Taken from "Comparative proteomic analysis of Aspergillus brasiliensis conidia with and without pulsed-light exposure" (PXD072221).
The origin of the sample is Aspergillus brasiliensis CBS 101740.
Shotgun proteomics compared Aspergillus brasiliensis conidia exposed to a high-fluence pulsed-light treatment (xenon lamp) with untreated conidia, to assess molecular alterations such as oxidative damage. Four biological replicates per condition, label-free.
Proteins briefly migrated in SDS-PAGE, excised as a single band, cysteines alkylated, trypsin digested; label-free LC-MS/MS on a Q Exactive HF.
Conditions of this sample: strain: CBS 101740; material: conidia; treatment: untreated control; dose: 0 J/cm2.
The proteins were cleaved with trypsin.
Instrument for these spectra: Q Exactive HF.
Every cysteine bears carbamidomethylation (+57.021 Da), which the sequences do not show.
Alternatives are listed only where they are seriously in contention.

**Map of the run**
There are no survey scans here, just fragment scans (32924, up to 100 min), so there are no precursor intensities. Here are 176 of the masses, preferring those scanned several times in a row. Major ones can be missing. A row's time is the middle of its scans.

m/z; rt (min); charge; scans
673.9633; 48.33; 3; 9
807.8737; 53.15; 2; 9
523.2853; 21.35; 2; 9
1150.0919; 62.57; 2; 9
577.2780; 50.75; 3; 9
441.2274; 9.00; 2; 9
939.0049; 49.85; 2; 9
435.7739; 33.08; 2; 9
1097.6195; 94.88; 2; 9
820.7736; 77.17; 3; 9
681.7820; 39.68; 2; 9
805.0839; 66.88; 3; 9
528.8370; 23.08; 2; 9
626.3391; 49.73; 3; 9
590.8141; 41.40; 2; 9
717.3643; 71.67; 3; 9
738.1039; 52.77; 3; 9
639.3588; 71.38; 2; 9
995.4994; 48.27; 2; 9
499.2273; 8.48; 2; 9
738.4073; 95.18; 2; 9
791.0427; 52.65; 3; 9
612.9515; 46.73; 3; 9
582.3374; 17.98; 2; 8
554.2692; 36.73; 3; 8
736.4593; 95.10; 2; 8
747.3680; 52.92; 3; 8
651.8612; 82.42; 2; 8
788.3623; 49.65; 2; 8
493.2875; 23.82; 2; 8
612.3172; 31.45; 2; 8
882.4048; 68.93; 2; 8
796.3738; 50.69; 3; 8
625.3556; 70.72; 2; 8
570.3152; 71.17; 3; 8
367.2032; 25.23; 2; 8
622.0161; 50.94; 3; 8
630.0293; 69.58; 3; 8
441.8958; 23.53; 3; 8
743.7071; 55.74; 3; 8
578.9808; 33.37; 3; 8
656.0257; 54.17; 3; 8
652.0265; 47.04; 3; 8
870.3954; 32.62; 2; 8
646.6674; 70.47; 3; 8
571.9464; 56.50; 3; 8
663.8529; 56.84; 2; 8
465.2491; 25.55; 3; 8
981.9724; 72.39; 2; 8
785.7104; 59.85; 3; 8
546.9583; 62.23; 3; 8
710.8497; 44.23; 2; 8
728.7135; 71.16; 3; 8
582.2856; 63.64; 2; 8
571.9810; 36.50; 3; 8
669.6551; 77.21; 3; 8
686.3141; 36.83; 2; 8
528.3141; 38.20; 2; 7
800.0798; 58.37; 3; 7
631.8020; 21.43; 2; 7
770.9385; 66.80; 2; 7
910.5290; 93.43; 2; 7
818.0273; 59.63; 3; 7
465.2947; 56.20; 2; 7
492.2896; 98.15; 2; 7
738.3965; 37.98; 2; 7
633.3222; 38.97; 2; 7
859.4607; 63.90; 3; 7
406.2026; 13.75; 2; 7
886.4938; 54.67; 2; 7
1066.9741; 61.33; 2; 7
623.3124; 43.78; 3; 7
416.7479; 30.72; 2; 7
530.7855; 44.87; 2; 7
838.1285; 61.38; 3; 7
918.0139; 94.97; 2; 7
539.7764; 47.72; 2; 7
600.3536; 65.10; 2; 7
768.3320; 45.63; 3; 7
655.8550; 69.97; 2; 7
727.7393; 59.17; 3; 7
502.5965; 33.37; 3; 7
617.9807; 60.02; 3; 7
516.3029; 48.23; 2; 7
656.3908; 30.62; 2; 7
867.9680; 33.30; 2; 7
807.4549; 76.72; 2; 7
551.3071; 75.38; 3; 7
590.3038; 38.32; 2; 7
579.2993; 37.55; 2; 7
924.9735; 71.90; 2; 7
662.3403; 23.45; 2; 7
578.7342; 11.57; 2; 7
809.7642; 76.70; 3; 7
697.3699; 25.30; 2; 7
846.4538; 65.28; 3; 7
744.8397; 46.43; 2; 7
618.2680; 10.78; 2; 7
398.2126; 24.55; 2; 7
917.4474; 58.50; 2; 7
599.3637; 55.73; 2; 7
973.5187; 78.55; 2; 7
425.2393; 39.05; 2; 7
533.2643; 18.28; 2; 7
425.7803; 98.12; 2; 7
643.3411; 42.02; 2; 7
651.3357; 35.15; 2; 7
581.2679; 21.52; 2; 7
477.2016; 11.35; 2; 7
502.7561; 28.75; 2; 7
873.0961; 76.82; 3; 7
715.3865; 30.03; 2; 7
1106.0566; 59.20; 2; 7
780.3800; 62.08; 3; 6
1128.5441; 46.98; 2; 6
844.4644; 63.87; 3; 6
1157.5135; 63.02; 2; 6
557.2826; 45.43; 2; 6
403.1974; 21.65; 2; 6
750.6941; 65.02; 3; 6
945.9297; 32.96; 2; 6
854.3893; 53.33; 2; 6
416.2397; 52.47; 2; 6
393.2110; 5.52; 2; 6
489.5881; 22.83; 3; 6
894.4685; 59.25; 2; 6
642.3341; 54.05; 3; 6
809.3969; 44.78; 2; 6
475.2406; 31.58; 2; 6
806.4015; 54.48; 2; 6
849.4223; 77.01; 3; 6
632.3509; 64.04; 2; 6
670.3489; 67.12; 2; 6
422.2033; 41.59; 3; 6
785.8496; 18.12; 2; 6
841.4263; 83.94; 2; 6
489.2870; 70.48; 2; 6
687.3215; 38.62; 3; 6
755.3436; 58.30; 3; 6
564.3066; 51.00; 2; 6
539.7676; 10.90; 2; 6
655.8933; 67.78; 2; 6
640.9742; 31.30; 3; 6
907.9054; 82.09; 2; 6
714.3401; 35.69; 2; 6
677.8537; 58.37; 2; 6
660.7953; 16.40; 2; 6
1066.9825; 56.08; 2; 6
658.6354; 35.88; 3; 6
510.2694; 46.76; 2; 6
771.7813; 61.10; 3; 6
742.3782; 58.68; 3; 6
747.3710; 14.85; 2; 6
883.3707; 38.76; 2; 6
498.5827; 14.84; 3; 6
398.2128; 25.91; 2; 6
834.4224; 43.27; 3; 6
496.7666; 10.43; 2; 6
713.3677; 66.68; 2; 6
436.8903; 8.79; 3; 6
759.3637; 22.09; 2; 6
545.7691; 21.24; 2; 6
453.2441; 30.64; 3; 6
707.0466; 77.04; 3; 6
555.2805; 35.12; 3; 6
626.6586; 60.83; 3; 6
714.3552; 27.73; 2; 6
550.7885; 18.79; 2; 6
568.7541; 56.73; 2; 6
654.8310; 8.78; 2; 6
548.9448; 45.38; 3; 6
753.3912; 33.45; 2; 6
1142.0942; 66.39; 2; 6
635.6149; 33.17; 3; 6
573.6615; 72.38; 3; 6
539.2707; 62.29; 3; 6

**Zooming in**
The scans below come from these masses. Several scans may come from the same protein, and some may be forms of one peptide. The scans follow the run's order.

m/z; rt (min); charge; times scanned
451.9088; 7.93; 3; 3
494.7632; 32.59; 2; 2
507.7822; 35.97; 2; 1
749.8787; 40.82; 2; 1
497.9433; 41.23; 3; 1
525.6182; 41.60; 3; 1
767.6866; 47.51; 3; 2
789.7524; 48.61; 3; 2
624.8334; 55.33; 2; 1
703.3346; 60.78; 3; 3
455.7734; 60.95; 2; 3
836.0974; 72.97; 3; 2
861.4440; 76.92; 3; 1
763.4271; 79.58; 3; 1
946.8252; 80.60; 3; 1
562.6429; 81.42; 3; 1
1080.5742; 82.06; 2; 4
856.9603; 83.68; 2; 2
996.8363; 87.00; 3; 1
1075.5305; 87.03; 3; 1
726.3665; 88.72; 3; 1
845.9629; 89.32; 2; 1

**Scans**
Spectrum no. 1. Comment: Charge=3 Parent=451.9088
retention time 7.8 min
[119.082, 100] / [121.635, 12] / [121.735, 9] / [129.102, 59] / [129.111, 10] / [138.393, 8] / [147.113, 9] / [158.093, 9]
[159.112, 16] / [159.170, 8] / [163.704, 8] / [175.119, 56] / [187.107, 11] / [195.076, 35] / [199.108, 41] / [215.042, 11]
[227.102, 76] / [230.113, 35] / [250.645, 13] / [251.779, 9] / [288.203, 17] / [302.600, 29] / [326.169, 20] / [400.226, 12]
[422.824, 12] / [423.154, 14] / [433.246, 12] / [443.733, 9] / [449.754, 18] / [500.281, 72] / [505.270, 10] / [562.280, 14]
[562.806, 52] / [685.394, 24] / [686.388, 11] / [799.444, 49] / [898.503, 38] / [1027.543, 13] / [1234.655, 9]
Identified fragments: {"175.119": "y1", "500.281": "y4", "250.645": "y4(2+)", "685.394": "y6", "799.444": "y7", "400.226": "y7(2+)", "898.503": "y8", "449.754": "y8(2+)", "1027.543": "y9", "562.806": "y10(2+)", "230.113": "b2", "158.093": "y1-NH3", "505.270": "y9-H2O(2+)", "1234.655": "y11-H2O", "199.108": "PE-CO internal", "227.102": "PE internal", "326.169": "PEV internal"}
Interpretation: TQPEVNGKPVER
Reliability: near certain, 99%
Protein: Elongation factor 2 (ASPBRDRAFT_400991, A0A1L9UWY7)

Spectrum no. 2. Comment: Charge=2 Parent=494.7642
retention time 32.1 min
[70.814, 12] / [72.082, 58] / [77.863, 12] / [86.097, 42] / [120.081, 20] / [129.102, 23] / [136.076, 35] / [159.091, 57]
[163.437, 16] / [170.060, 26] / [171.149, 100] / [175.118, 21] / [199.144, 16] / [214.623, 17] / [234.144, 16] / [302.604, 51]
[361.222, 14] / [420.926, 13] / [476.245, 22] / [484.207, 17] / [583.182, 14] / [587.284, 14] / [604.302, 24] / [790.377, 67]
Identified fragments: {"175.118": "y1", "361.222": "y3", "476.245": "y4", "604.302": "y5", "790.377": "y6", "199.144": "b2", "587.284": "y5-NH3", "171.149": "a2", "72.082": "immonium V", "159.091": "immonium W"}
Interpretation: VVWQDSVR
Reliability: near certain, 99%
Protein: 2,3-bisphosphoglycerate-independent phosphoglycerate mutase (ASPBRDRAFT_125061, A0A1L9UK64)

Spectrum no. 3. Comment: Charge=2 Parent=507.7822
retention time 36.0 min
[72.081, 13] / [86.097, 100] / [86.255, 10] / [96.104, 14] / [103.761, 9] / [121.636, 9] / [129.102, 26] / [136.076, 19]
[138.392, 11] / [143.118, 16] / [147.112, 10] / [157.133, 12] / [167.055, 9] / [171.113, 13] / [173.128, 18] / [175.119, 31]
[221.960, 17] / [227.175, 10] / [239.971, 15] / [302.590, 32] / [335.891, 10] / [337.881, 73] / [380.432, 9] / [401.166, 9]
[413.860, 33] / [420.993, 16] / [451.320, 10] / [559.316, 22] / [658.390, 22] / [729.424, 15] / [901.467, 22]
Identified fragments: {"175.119": "y1", "559.316": "y5", "658.390": "y6", "729.424": "y7", "901.467": "y9", "171.113": "b2", "143.118": "a2", "72.081": "immonium V", "86.097": "immonium L/I"}
Interpretation: IGDAVAEIAR
Reliability: very likely, 95%
Protein: Importin N-terminal domain-containing protein (ASPBRDRAFT_56481, A0A1L9UGB0)

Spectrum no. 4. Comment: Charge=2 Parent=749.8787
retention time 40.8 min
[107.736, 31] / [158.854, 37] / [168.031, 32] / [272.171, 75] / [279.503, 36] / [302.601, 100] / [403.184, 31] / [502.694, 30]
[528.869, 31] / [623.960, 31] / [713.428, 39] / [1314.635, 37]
Identified fragments: {"272.171": "y2", "713.428": "y6", "1314.635": "y12"}
Interpretation: LAGNGDEESILQPR
Reliability: toss-up, 60%
Protein: Peptidase S9 prolyl oligopeptidase catalytic domain-containing protein (ASPBRDRAFT_44153, A0A1L9UI18), if the peptide is right

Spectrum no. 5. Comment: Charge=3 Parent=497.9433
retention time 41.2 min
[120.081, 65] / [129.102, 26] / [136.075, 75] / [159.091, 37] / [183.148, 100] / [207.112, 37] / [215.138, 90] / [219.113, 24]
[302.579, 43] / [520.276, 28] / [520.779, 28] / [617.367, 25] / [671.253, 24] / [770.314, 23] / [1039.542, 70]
Identified fragments: {"617.367": "y5", "1039.542": "y9", "520.276": "y9(2+)", "129.102": "y1-H2O", "215.138": "a2", "136.075": "immonium Y", "520.779": "y9(2+) M+1"}
Interpretation: ELPISATYNSLRK
Reliability: toss-up, 60%
Protein: Peptidase M3A/M3B catalytic domain-containing protein (ASPBRDRAFT_54188, A0A1L9UL03), if the peptide is right

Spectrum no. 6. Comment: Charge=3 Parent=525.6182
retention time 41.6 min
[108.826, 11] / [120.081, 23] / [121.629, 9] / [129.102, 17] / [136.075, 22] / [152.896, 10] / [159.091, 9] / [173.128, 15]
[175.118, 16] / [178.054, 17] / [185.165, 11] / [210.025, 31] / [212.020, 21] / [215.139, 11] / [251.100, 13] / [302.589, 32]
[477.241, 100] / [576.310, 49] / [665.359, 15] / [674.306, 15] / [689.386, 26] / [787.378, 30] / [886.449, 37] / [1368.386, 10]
Identified fragments: {"175.118": "y1", "477.241": "y5", "576.310": "y6", "689.386": "y7", "674.306": "b6", "787.378": "b7", "886.449": "b8"}
Interpretation: KSEVDDIVLVGGSTR
Reliability: very likely, 90%
Protein: Endoplasmic reticulum chaperone BIP (ASPBRDRAFT_25437, A0A1L9V1X6)

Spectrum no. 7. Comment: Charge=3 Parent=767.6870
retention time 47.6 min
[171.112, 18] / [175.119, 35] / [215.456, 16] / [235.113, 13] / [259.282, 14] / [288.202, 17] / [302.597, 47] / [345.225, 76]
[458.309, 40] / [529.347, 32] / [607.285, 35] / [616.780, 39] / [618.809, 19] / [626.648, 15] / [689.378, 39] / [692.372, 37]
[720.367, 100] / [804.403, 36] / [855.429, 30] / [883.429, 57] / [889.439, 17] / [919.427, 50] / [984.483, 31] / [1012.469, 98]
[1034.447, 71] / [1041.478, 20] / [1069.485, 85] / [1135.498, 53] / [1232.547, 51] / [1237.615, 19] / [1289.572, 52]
Identified fragments: {"175.119": "y1", "288.202": "y2", "345.225": "y3", "458.309": "y4", "529.347": "y5", "689.378": "y6", "804.403": "y7", "919.427": "y8", "1034.447": "y9", "1135.498": "y10", "1232.547": "y11", "616.780": "y11(2+)", "1289.572": "y12", "607.285": "b5", "720.367": "b6", "883.429": "b7", "1012.469": "b8", "1069.485": "b9", "692.372": "a6", "855.429": "a7", "171.112": "IG internal"}
Interpretation: YRGETLYEGPTDDDCAIGIR
Reliability: near certain, 99%
Protein: Elongation factor 2 (ASPBRDRAFT_400991, A0A1L9UWY7)

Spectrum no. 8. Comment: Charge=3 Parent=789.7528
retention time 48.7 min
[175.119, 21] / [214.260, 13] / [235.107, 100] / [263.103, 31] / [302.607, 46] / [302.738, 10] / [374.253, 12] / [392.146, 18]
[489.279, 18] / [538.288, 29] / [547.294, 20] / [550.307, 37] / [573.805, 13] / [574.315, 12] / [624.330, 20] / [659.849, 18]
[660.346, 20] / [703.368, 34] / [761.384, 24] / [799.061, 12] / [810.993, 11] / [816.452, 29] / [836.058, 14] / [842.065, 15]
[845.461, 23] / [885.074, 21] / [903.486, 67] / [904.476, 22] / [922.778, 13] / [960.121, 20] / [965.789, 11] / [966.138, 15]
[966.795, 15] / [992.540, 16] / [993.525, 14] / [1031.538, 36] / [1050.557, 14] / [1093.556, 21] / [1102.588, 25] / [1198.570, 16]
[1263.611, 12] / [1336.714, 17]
Identified fragments: {"175.119": "y1", "374.253": "y3", "489.279": "y4", "703.368": "y6", "816.452": "y7", "903.486": "y8", "1031.538": "y9", "1102.588": "y10", "550.307": "b5", "845.461": "b8", "992.540": "b9", "547.294": "b10(2+)", "1336.714": "b13", "538.288": "b10-H2O(2+)", "573.805": "b11-H2O(2+)", "624.330": "b12-H2O(2+)", "659.849": "b13-H2O(2+)", "660.346": "b13-NH3(2+)"}
Interpretation: RPPQAPPTFTATAQSIVDDAKR
Reliability: near certain, 99%
Protein: Peptidase M3A/M3B catalytic domain-containing protein (ASPBRDRAFT_54188, A0A1L9UL03)

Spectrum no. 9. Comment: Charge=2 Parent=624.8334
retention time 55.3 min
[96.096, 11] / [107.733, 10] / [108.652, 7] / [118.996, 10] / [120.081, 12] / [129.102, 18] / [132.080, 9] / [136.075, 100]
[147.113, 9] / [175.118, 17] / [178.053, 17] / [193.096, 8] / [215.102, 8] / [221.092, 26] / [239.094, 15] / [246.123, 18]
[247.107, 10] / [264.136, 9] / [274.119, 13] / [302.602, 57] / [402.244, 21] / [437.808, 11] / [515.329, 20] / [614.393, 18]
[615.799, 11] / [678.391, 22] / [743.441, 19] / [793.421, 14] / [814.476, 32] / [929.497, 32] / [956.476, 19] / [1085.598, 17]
Identified fragments: {"175.118": "y1", "402.244": "y3", "515.329": "y4", "614.393": "y5", "743.441": "y6", "814.476": "y7", "929.497": "y8", "1085.598": "y10", "221.092": "b2", "193.096": "a2", "215.102": "VD internal", "136.075": "immonium Y"}
Interpretation: YGVDAEVINLR
Reliability: near certain, 99%
Protein: Pyruvate dehydrogenase E1 component subunit beta (ASPBRDRAFT_119327, A0A1L9UUK3)

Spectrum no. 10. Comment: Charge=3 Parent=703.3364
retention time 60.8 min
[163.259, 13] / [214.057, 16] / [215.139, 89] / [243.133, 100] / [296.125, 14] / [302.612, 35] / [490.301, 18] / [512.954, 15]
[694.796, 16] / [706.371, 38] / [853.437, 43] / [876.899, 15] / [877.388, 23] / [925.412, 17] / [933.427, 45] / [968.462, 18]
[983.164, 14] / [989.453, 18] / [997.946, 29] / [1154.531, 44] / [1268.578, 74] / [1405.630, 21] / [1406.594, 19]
Identified fragments: {"490.301": "y4", "706.371": "y6", "853.437": "y7", "968.462": "y8", "1154.531": "y10", "1268.578": "y11", "1405.630": "y12", "876.899": "y15(2+)", "933.427": "y16(2+)", "997.946": "y17(2+)", "243.133": "b2", "694.796": "y12-NH3(2+)", "989.453": "y17-NH3(2+)", "215.139": "a2"}
Interpretation: IEIEAFHNGEDFSETLTR
Reliability: near certain, 99%
Protein: Endoplasmic reticulum chaperone BIP (ASPBRDRAFT_25437, A0A1L9V1X6)

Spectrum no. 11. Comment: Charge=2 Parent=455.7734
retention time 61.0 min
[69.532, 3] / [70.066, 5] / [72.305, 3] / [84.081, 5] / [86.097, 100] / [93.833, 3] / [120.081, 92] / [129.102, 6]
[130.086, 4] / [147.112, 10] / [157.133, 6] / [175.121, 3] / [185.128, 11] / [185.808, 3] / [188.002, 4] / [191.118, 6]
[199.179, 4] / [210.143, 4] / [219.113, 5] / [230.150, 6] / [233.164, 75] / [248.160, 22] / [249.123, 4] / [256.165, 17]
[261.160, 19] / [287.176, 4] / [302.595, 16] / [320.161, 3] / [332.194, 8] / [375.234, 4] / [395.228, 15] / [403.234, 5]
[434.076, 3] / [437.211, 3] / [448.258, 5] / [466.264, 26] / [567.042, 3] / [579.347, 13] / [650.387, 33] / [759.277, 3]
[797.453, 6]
Identified fragments: {"147.112": "y1", "248.160": "y2", "395.228": "y3", "466.264": "y4", "579.347": "y5", "650.387": "y6", "797.453": "y7", "261.160": "b2", "332.194": "b3", "129.102": "y1-H2O", "130.086": "y1-NH3", "230.150": "y2-H2O", "448.258": "y4-H2O", "233.164": "a2", "157.133": "AI-CO internal", "185.128": "AI internal", "191.118": "FA-CO internal", "219.113": "FA internal", "249.123": "FT internal", "256.165": "AIA internal", "320.161": "AFT internal", "403.234": "FAIA internal", "84.081": "immonium K-NH3", "86.097": "immonium L/I", "120.081": "immonium F"}
Interpretation: LFAIAFTK
Reliability: near certain, 99%
Protein: Small ribosomal subunit protein eS1 (RPS1, A0A1L9UAU6)

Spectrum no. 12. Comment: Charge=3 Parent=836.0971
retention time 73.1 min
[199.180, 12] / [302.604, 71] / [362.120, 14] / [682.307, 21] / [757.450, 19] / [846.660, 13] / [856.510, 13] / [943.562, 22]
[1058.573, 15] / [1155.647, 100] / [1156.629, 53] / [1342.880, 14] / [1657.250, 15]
Identified fragments: {"757.450": "y6", "856.510": "y7", "943.562": "y8", "1058.573": "y9", "1155.647": "y10", "682.307": "b7-H2O"}
Interpretation: EQAGGKEPPSEQIPDSVIENLIR
Reliability: toss-up, 60%
Protein: Peptidase M3A/M3B catalytic domain-containing protein (ASPBRDRAFT_54188, A0A1L9UL03), if the peptide is right

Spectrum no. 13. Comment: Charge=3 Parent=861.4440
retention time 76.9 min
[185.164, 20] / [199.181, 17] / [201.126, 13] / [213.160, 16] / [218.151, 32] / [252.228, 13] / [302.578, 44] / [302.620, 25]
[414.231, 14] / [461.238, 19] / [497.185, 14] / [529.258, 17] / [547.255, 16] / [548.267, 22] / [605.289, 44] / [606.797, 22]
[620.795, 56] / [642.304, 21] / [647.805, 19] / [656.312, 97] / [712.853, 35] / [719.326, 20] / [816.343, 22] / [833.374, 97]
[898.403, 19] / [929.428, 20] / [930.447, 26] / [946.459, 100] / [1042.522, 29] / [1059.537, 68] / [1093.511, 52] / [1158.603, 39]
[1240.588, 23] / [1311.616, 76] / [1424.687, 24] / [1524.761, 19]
Identified fragments: no ion series assigned
Interpretation: unknown

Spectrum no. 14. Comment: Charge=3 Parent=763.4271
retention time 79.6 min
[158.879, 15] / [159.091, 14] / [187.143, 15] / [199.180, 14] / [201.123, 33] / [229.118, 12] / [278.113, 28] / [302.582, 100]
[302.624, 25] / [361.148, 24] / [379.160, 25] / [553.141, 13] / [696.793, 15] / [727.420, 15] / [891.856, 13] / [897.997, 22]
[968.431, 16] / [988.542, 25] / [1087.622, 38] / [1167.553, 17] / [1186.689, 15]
Identified fragments: {"1087.622": "y9", "1186.689": "y10", "727.420": "y13(2+)", "278.113": "b2", "379.160": "b3", "361.148": "b3-H2O"}
Interpretation: YNTIGGINGPLVVLDNVKFPR with an M+2 precursor
Reliability: very likely, 90%
Protein: Vacuolar proton pump subunit B (ASPBRDRAFT_412521, A0A1L9UY17)

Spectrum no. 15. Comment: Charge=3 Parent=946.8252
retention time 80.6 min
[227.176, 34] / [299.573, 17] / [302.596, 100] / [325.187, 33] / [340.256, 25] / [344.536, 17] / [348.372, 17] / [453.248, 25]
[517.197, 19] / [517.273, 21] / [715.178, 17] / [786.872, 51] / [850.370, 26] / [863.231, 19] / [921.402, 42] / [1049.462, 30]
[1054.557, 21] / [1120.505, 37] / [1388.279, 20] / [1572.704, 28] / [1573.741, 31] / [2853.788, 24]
Identified fragments: {"517.273": "y4", "850.370": "y7", "921.402": "y8", "1049.462": "y9", "1120.505": "y10", "786.872": "y14(2+)", "227.176": "b2", "340.256": "b3", "1054.557": "b10", "325.187": "PLN internal"}
Interpretation: LLLLQGTADEIVPLNQAQAM[Oxidation]ADDVQR
Reliability: very likely, 90%
Protein: Peptidase S9 prolyl oligopeptidase catalytic domain-containing protein (ASPBRDRAFT_44153, A0A1L9UI18)

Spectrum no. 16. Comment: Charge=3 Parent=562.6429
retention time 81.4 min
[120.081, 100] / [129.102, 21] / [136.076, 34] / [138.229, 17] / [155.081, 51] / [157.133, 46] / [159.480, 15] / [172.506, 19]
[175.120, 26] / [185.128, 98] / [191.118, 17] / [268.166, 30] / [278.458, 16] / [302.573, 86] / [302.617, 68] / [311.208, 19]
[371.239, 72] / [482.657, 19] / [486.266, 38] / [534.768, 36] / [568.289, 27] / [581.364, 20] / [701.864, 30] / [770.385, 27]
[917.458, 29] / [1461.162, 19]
Identified fragments: {"175.120": "y1", "371.239": "y3", "486.266": "y4", "770.385": "y6", "917.458": "y7", "568.289": "y9(2+)", "701.864": "y12(2+)", "185.128": "b2", "157.133": "a2", "155.081": "PG internal", "268.166": "AVP internal", "120.081": "immonium F"}
Interpretation: IAVPGLAFFFHDPVR
Reliability: near certain, 99%
Protein: Importin N-terminal domain-containing protein (ASPBRDRAFT_56481, A0A1L9UGB0)

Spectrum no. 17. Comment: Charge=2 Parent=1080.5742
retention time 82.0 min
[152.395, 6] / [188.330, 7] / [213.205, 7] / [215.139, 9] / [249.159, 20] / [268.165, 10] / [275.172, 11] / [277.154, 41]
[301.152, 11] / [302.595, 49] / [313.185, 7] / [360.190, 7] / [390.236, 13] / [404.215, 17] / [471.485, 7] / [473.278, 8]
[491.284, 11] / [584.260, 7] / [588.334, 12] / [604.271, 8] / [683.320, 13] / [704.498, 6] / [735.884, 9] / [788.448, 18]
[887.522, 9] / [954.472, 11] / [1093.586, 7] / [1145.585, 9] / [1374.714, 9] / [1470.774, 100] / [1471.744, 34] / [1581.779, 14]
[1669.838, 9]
Identified fragments: {"275.172": "y3", "404.215": "y4", "588.334": "y6", "788.448": "y8", "887.522": "y9", "1145.585": "y11", "1470.774": "y14", "735.884": "y14(2+)", "1669.838": "y16", "277.154": "b2", "390.236": "b3", "491.284": "b4", "1581.779": "y15-NH3", "473.278": "b4-H2O", "249.159": "a2", "215.139": "LT internal", "301.152": "TAQ internal", "683.320": "PLDEEV internal"}
Interpretation: LYLTAQPLDEEVSLAIEAGK
Reliability: near certain, 99%
Protein: Elongation factor 2 (ASPBRDRAFT_400991, A0A1L9UWY7)

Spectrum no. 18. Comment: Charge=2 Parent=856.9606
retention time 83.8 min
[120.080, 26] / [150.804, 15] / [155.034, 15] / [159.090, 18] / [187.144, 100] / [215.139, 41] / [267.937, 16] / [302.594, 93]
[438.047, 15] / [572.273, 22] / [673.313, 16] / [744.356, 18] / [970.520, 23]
Identified fragments: {"572.273": "y4", "673.313": "y5", "744.356": "y6", "970.520": "y8", "215.139": "b2", "187.144": "a2", "120.080": "immonium F"}
Interpretation: TIESVNVIIATYFDK
Reliability: very likely, 90%
Protein: Elongation factor 2 (ASPBRDRAFT_400991, A0A1L9UWY7)

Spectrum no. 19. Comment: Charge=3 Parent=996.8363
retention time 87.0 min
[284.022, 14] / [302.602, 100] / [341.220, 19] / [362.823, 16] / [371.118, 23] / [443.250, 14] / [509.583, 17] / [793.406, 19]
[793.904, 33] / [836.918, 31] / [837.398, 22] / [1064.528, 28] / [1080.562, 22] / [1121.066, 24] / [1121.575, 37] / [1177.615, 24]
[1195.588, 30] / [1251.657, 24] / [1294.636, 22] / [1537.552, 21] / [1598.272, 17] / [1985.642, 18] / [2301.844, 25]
Identified fragments: {"1080.562": "y10", "1195.588": "y11", "1294.636": "y12", "793.406": "y15(2+)", "836.918": "y16(2+)", "1064.528": "y20(2+)", "1121.066": "y21(2+)", "1177.615": "y22(2+)", "793.904": "y15(2+) M+1", "1121.575": "y21(2+) M+1"}
Interpretation: VDGSEFLINLIDSPGHVDFSSEVTAALR
Reliability: very likely, 90%
Protein: Elongation factor 2 (ASPBRDRAFT_400991, A0A1L9UWY7)

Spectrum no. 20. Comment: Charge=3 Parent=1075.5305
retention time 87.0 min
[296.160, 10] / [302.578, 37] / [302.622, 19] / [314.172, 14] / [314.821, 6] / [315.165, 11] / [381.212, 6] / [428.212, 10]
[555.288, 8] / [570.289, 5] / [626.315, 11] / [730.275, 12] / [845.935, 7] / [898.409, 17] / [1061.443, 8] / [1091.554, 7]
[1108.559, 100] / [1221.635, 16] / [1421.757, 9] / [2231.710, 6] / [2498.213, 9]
Identified fragments: {"381.212": "y3", "898.409": "y9", "1108.559": "y11", "1221.635": "y12", "1421.757": "y14", "314.172": "b3", "428.212": "b4", "626.315": "b6", "1091.554": "y11-NH3", "296.160": "b3-H2O", "315.165": "SIN internal", "570.289": "PIGSQS internal"}
Interpretation: [Acetyl]-ASINPTLSTPANCTADFSLIPIGSQSASFSK
Reliability: very likely, 90%
Protein: Thiamine-binding protein domain-containing protein (ASPBRDRAFT_37067, A0A1L9V1Q7)

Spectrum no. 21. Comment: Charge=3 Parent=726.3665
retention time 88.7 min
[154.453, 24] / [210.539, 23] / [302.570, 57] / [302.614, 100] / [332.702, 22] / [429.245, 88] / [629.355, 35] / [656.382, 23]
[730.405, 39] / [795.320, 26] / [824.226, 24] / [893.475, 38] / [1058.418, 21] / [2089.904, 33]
Identified fragments: {"429.245": "y4", "629.355": "y6", "730.405": "y7", "893.475": "y8"}
Interpretation: FASFETIVEM[Oxidation]IYTSLPGQK
Reliability: toss-up, 60%
Protein: Mitochondrial thiamine pyrophosphate carrier 1 (ASPBRDRAFT_143710, A0A1L9UVA5), if the peptide is right

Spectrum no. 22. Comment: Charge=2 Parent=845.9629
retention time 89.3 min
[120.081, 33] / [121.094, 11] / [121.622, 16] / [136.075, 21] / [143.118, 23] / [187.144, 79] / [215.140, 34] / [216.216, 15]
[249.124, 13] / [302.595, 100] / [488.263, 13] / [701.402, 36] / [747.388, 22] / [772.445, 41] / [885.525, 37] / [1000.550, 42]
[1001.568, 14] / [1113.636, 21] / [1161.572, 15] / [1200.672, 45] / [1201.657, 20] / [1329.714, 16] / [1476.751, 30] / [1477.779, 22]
Identified fragments: {"701.402": "y5", "772.445": "y6", "885.525": "y7", "1000.550": "y8", "1113.636": "y9", "1200.672": "y10", "1329.714": "y11", "215.140": "b2", "187.144": "a2", "120.081": "immonium F"}
Interpretation: TIFESLDIAWNLLR
Reliability: near certain, 99%
Protein: Vacuolar proton pump subunit B (ASPBRDRAFT_412521, A0A1L9UY17)

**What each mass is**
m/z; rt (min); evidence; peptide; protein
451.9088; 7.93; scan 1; TQPEVNGKPVER; Elongation factor 2 (A0A1L9UWY7)
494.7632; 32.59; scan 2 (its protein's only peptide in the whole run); VVWQDSVR; 2,3-bisphosphoglycerate-independent phosphoglycerate mutase (A0A1L9UK64) (rests on one peptide)
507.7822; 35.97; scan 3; IGDAVAEIAR; Importin N-terminal domain-containing protein (A0A1L9UGB0)
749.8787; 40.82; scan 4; LAGNGDEESILQPR (uncertain); Peptidase S9 prolyl oligopeptidase catalytic domain-containing protein (A0A1L9UI18), if the peptide is right
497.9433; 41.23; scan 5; ELPISATYNSLRK (uncertain); Peptidase M3A/M3B catalytic domain-containing protein (A0A1L9UL03), if the peptide is right
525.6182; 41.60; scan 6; KSEVDDIVLVGGSTR; Endoplasmic reticulum chaperone BIP (A0A1L9V1X6)
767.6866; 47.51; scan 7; YRGETLYEGPTDDDCAIGIR; Elongation factor 2 (A0A1L9UWY7)
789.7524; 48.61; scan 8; RPPQAPPTFTATAQSIVDDAKR; Peptidase M3A/M3B catalytic domain-containing protein (A0A1L9UL03)
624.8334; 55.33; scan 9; YGVDAEVINLR; Pyruvate dehydrogenase E1 component subunit beta (A0A1L9UUK3)
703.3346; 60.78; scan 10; IEIEAFHNGEDFSETLTR; Endoplasmic reticulum chaperone BIP (A0A1L9V1X6)
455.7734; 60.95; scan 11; LFAIAFTK; RPS1
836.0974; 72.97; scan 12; EQAGGKEPPSEQIPDSVIENLIR (uncertain); Peptidase M3A/M3B catalytic domain-containing protein (A0A1L9UL03), if the peptide is right
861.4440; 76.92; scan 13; unassigned; -
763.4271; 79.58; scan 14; YNTIGGINGPLVVLDNVKFPR with an M+2 precursor; Vacuolar proton pump subunit B (A0A1L9UY17)
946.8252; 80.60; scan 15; LLLLQGTADEIVPLNQAQAM[Oxidation]ADDVQR; Peptidase S9 prolyl oligopeptidase catalytic domain-containing protein (A0A1L9UI18)
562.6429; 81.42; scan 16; IAVPGLAFFFHDPVR; Importin N-terminal domain-containing protein (A0A1L9UGB0)
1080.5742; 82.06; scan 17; LYLTAQPLDEEVSLAIEAGK; Elongation factor 2 (A0A1L9UWY7)
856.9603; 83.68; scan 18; TIESVNVIIATYFDK; Elongation factor 2 (A0A1L9UWY7)
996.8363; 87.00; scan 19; VDGSEFLINLIDSPGHVDFSSEVTAALR; Elongation factor 2 (A0A1L9UWY7)
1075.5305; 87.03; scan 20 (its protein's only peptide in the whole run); [Acetyl]-ASINPTLSTPANCTADFSLIPIGSQSASFSK; Thiamine-binding protein domain-containing protein (A0A1L9V1Q7) (rests on one peptide)
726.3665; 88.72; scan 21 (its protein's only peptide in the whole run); FASFETIVEM[Oxidation]IYTSLPGQK (uncertain); Mitochondrial thiamine pyrophosphate carrier 1 (A0A1L9UVA5), if the peptide is right (rests on one peptide)
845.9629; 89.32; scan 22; TIFESLDIAWNLLR; Vacuolar proton pump subunit B (A0A1L9UY17)

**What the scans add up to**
- Scans 1, 7, 17, 18 and 19: 5 peptides of Elongation factor 2 (ASPBRDRAFT_400991, A0A1L9UWY7). These scans cover residues 82-109, 170-184, 249-260, 340-359 and 575-594 of its 832 residues.
- Scans 3 and 16: 2 peptides of Importin N-terminal domain-containing protein (ASPBRDRAFT_56481, A0A1L9UGB0). These scans cover residues 121-130 and 708-722 of its 1095 residues.
- Scans 6 and 10: 2 peptides of Endoplasmic reticulum chaperone BIP (ASPBRDRAFT_25437, A0A1L9V1X6). These scans cover residues 326-343 and 372-386 of its 672 residues.
- Scans 14 and 22: 2 peptides of Vacuolar proton pump subunit B (ASPBRDRAFT_412521, A0A1L9UY17). These scans cover residues 19-39 and 445-458 of its 508 residues.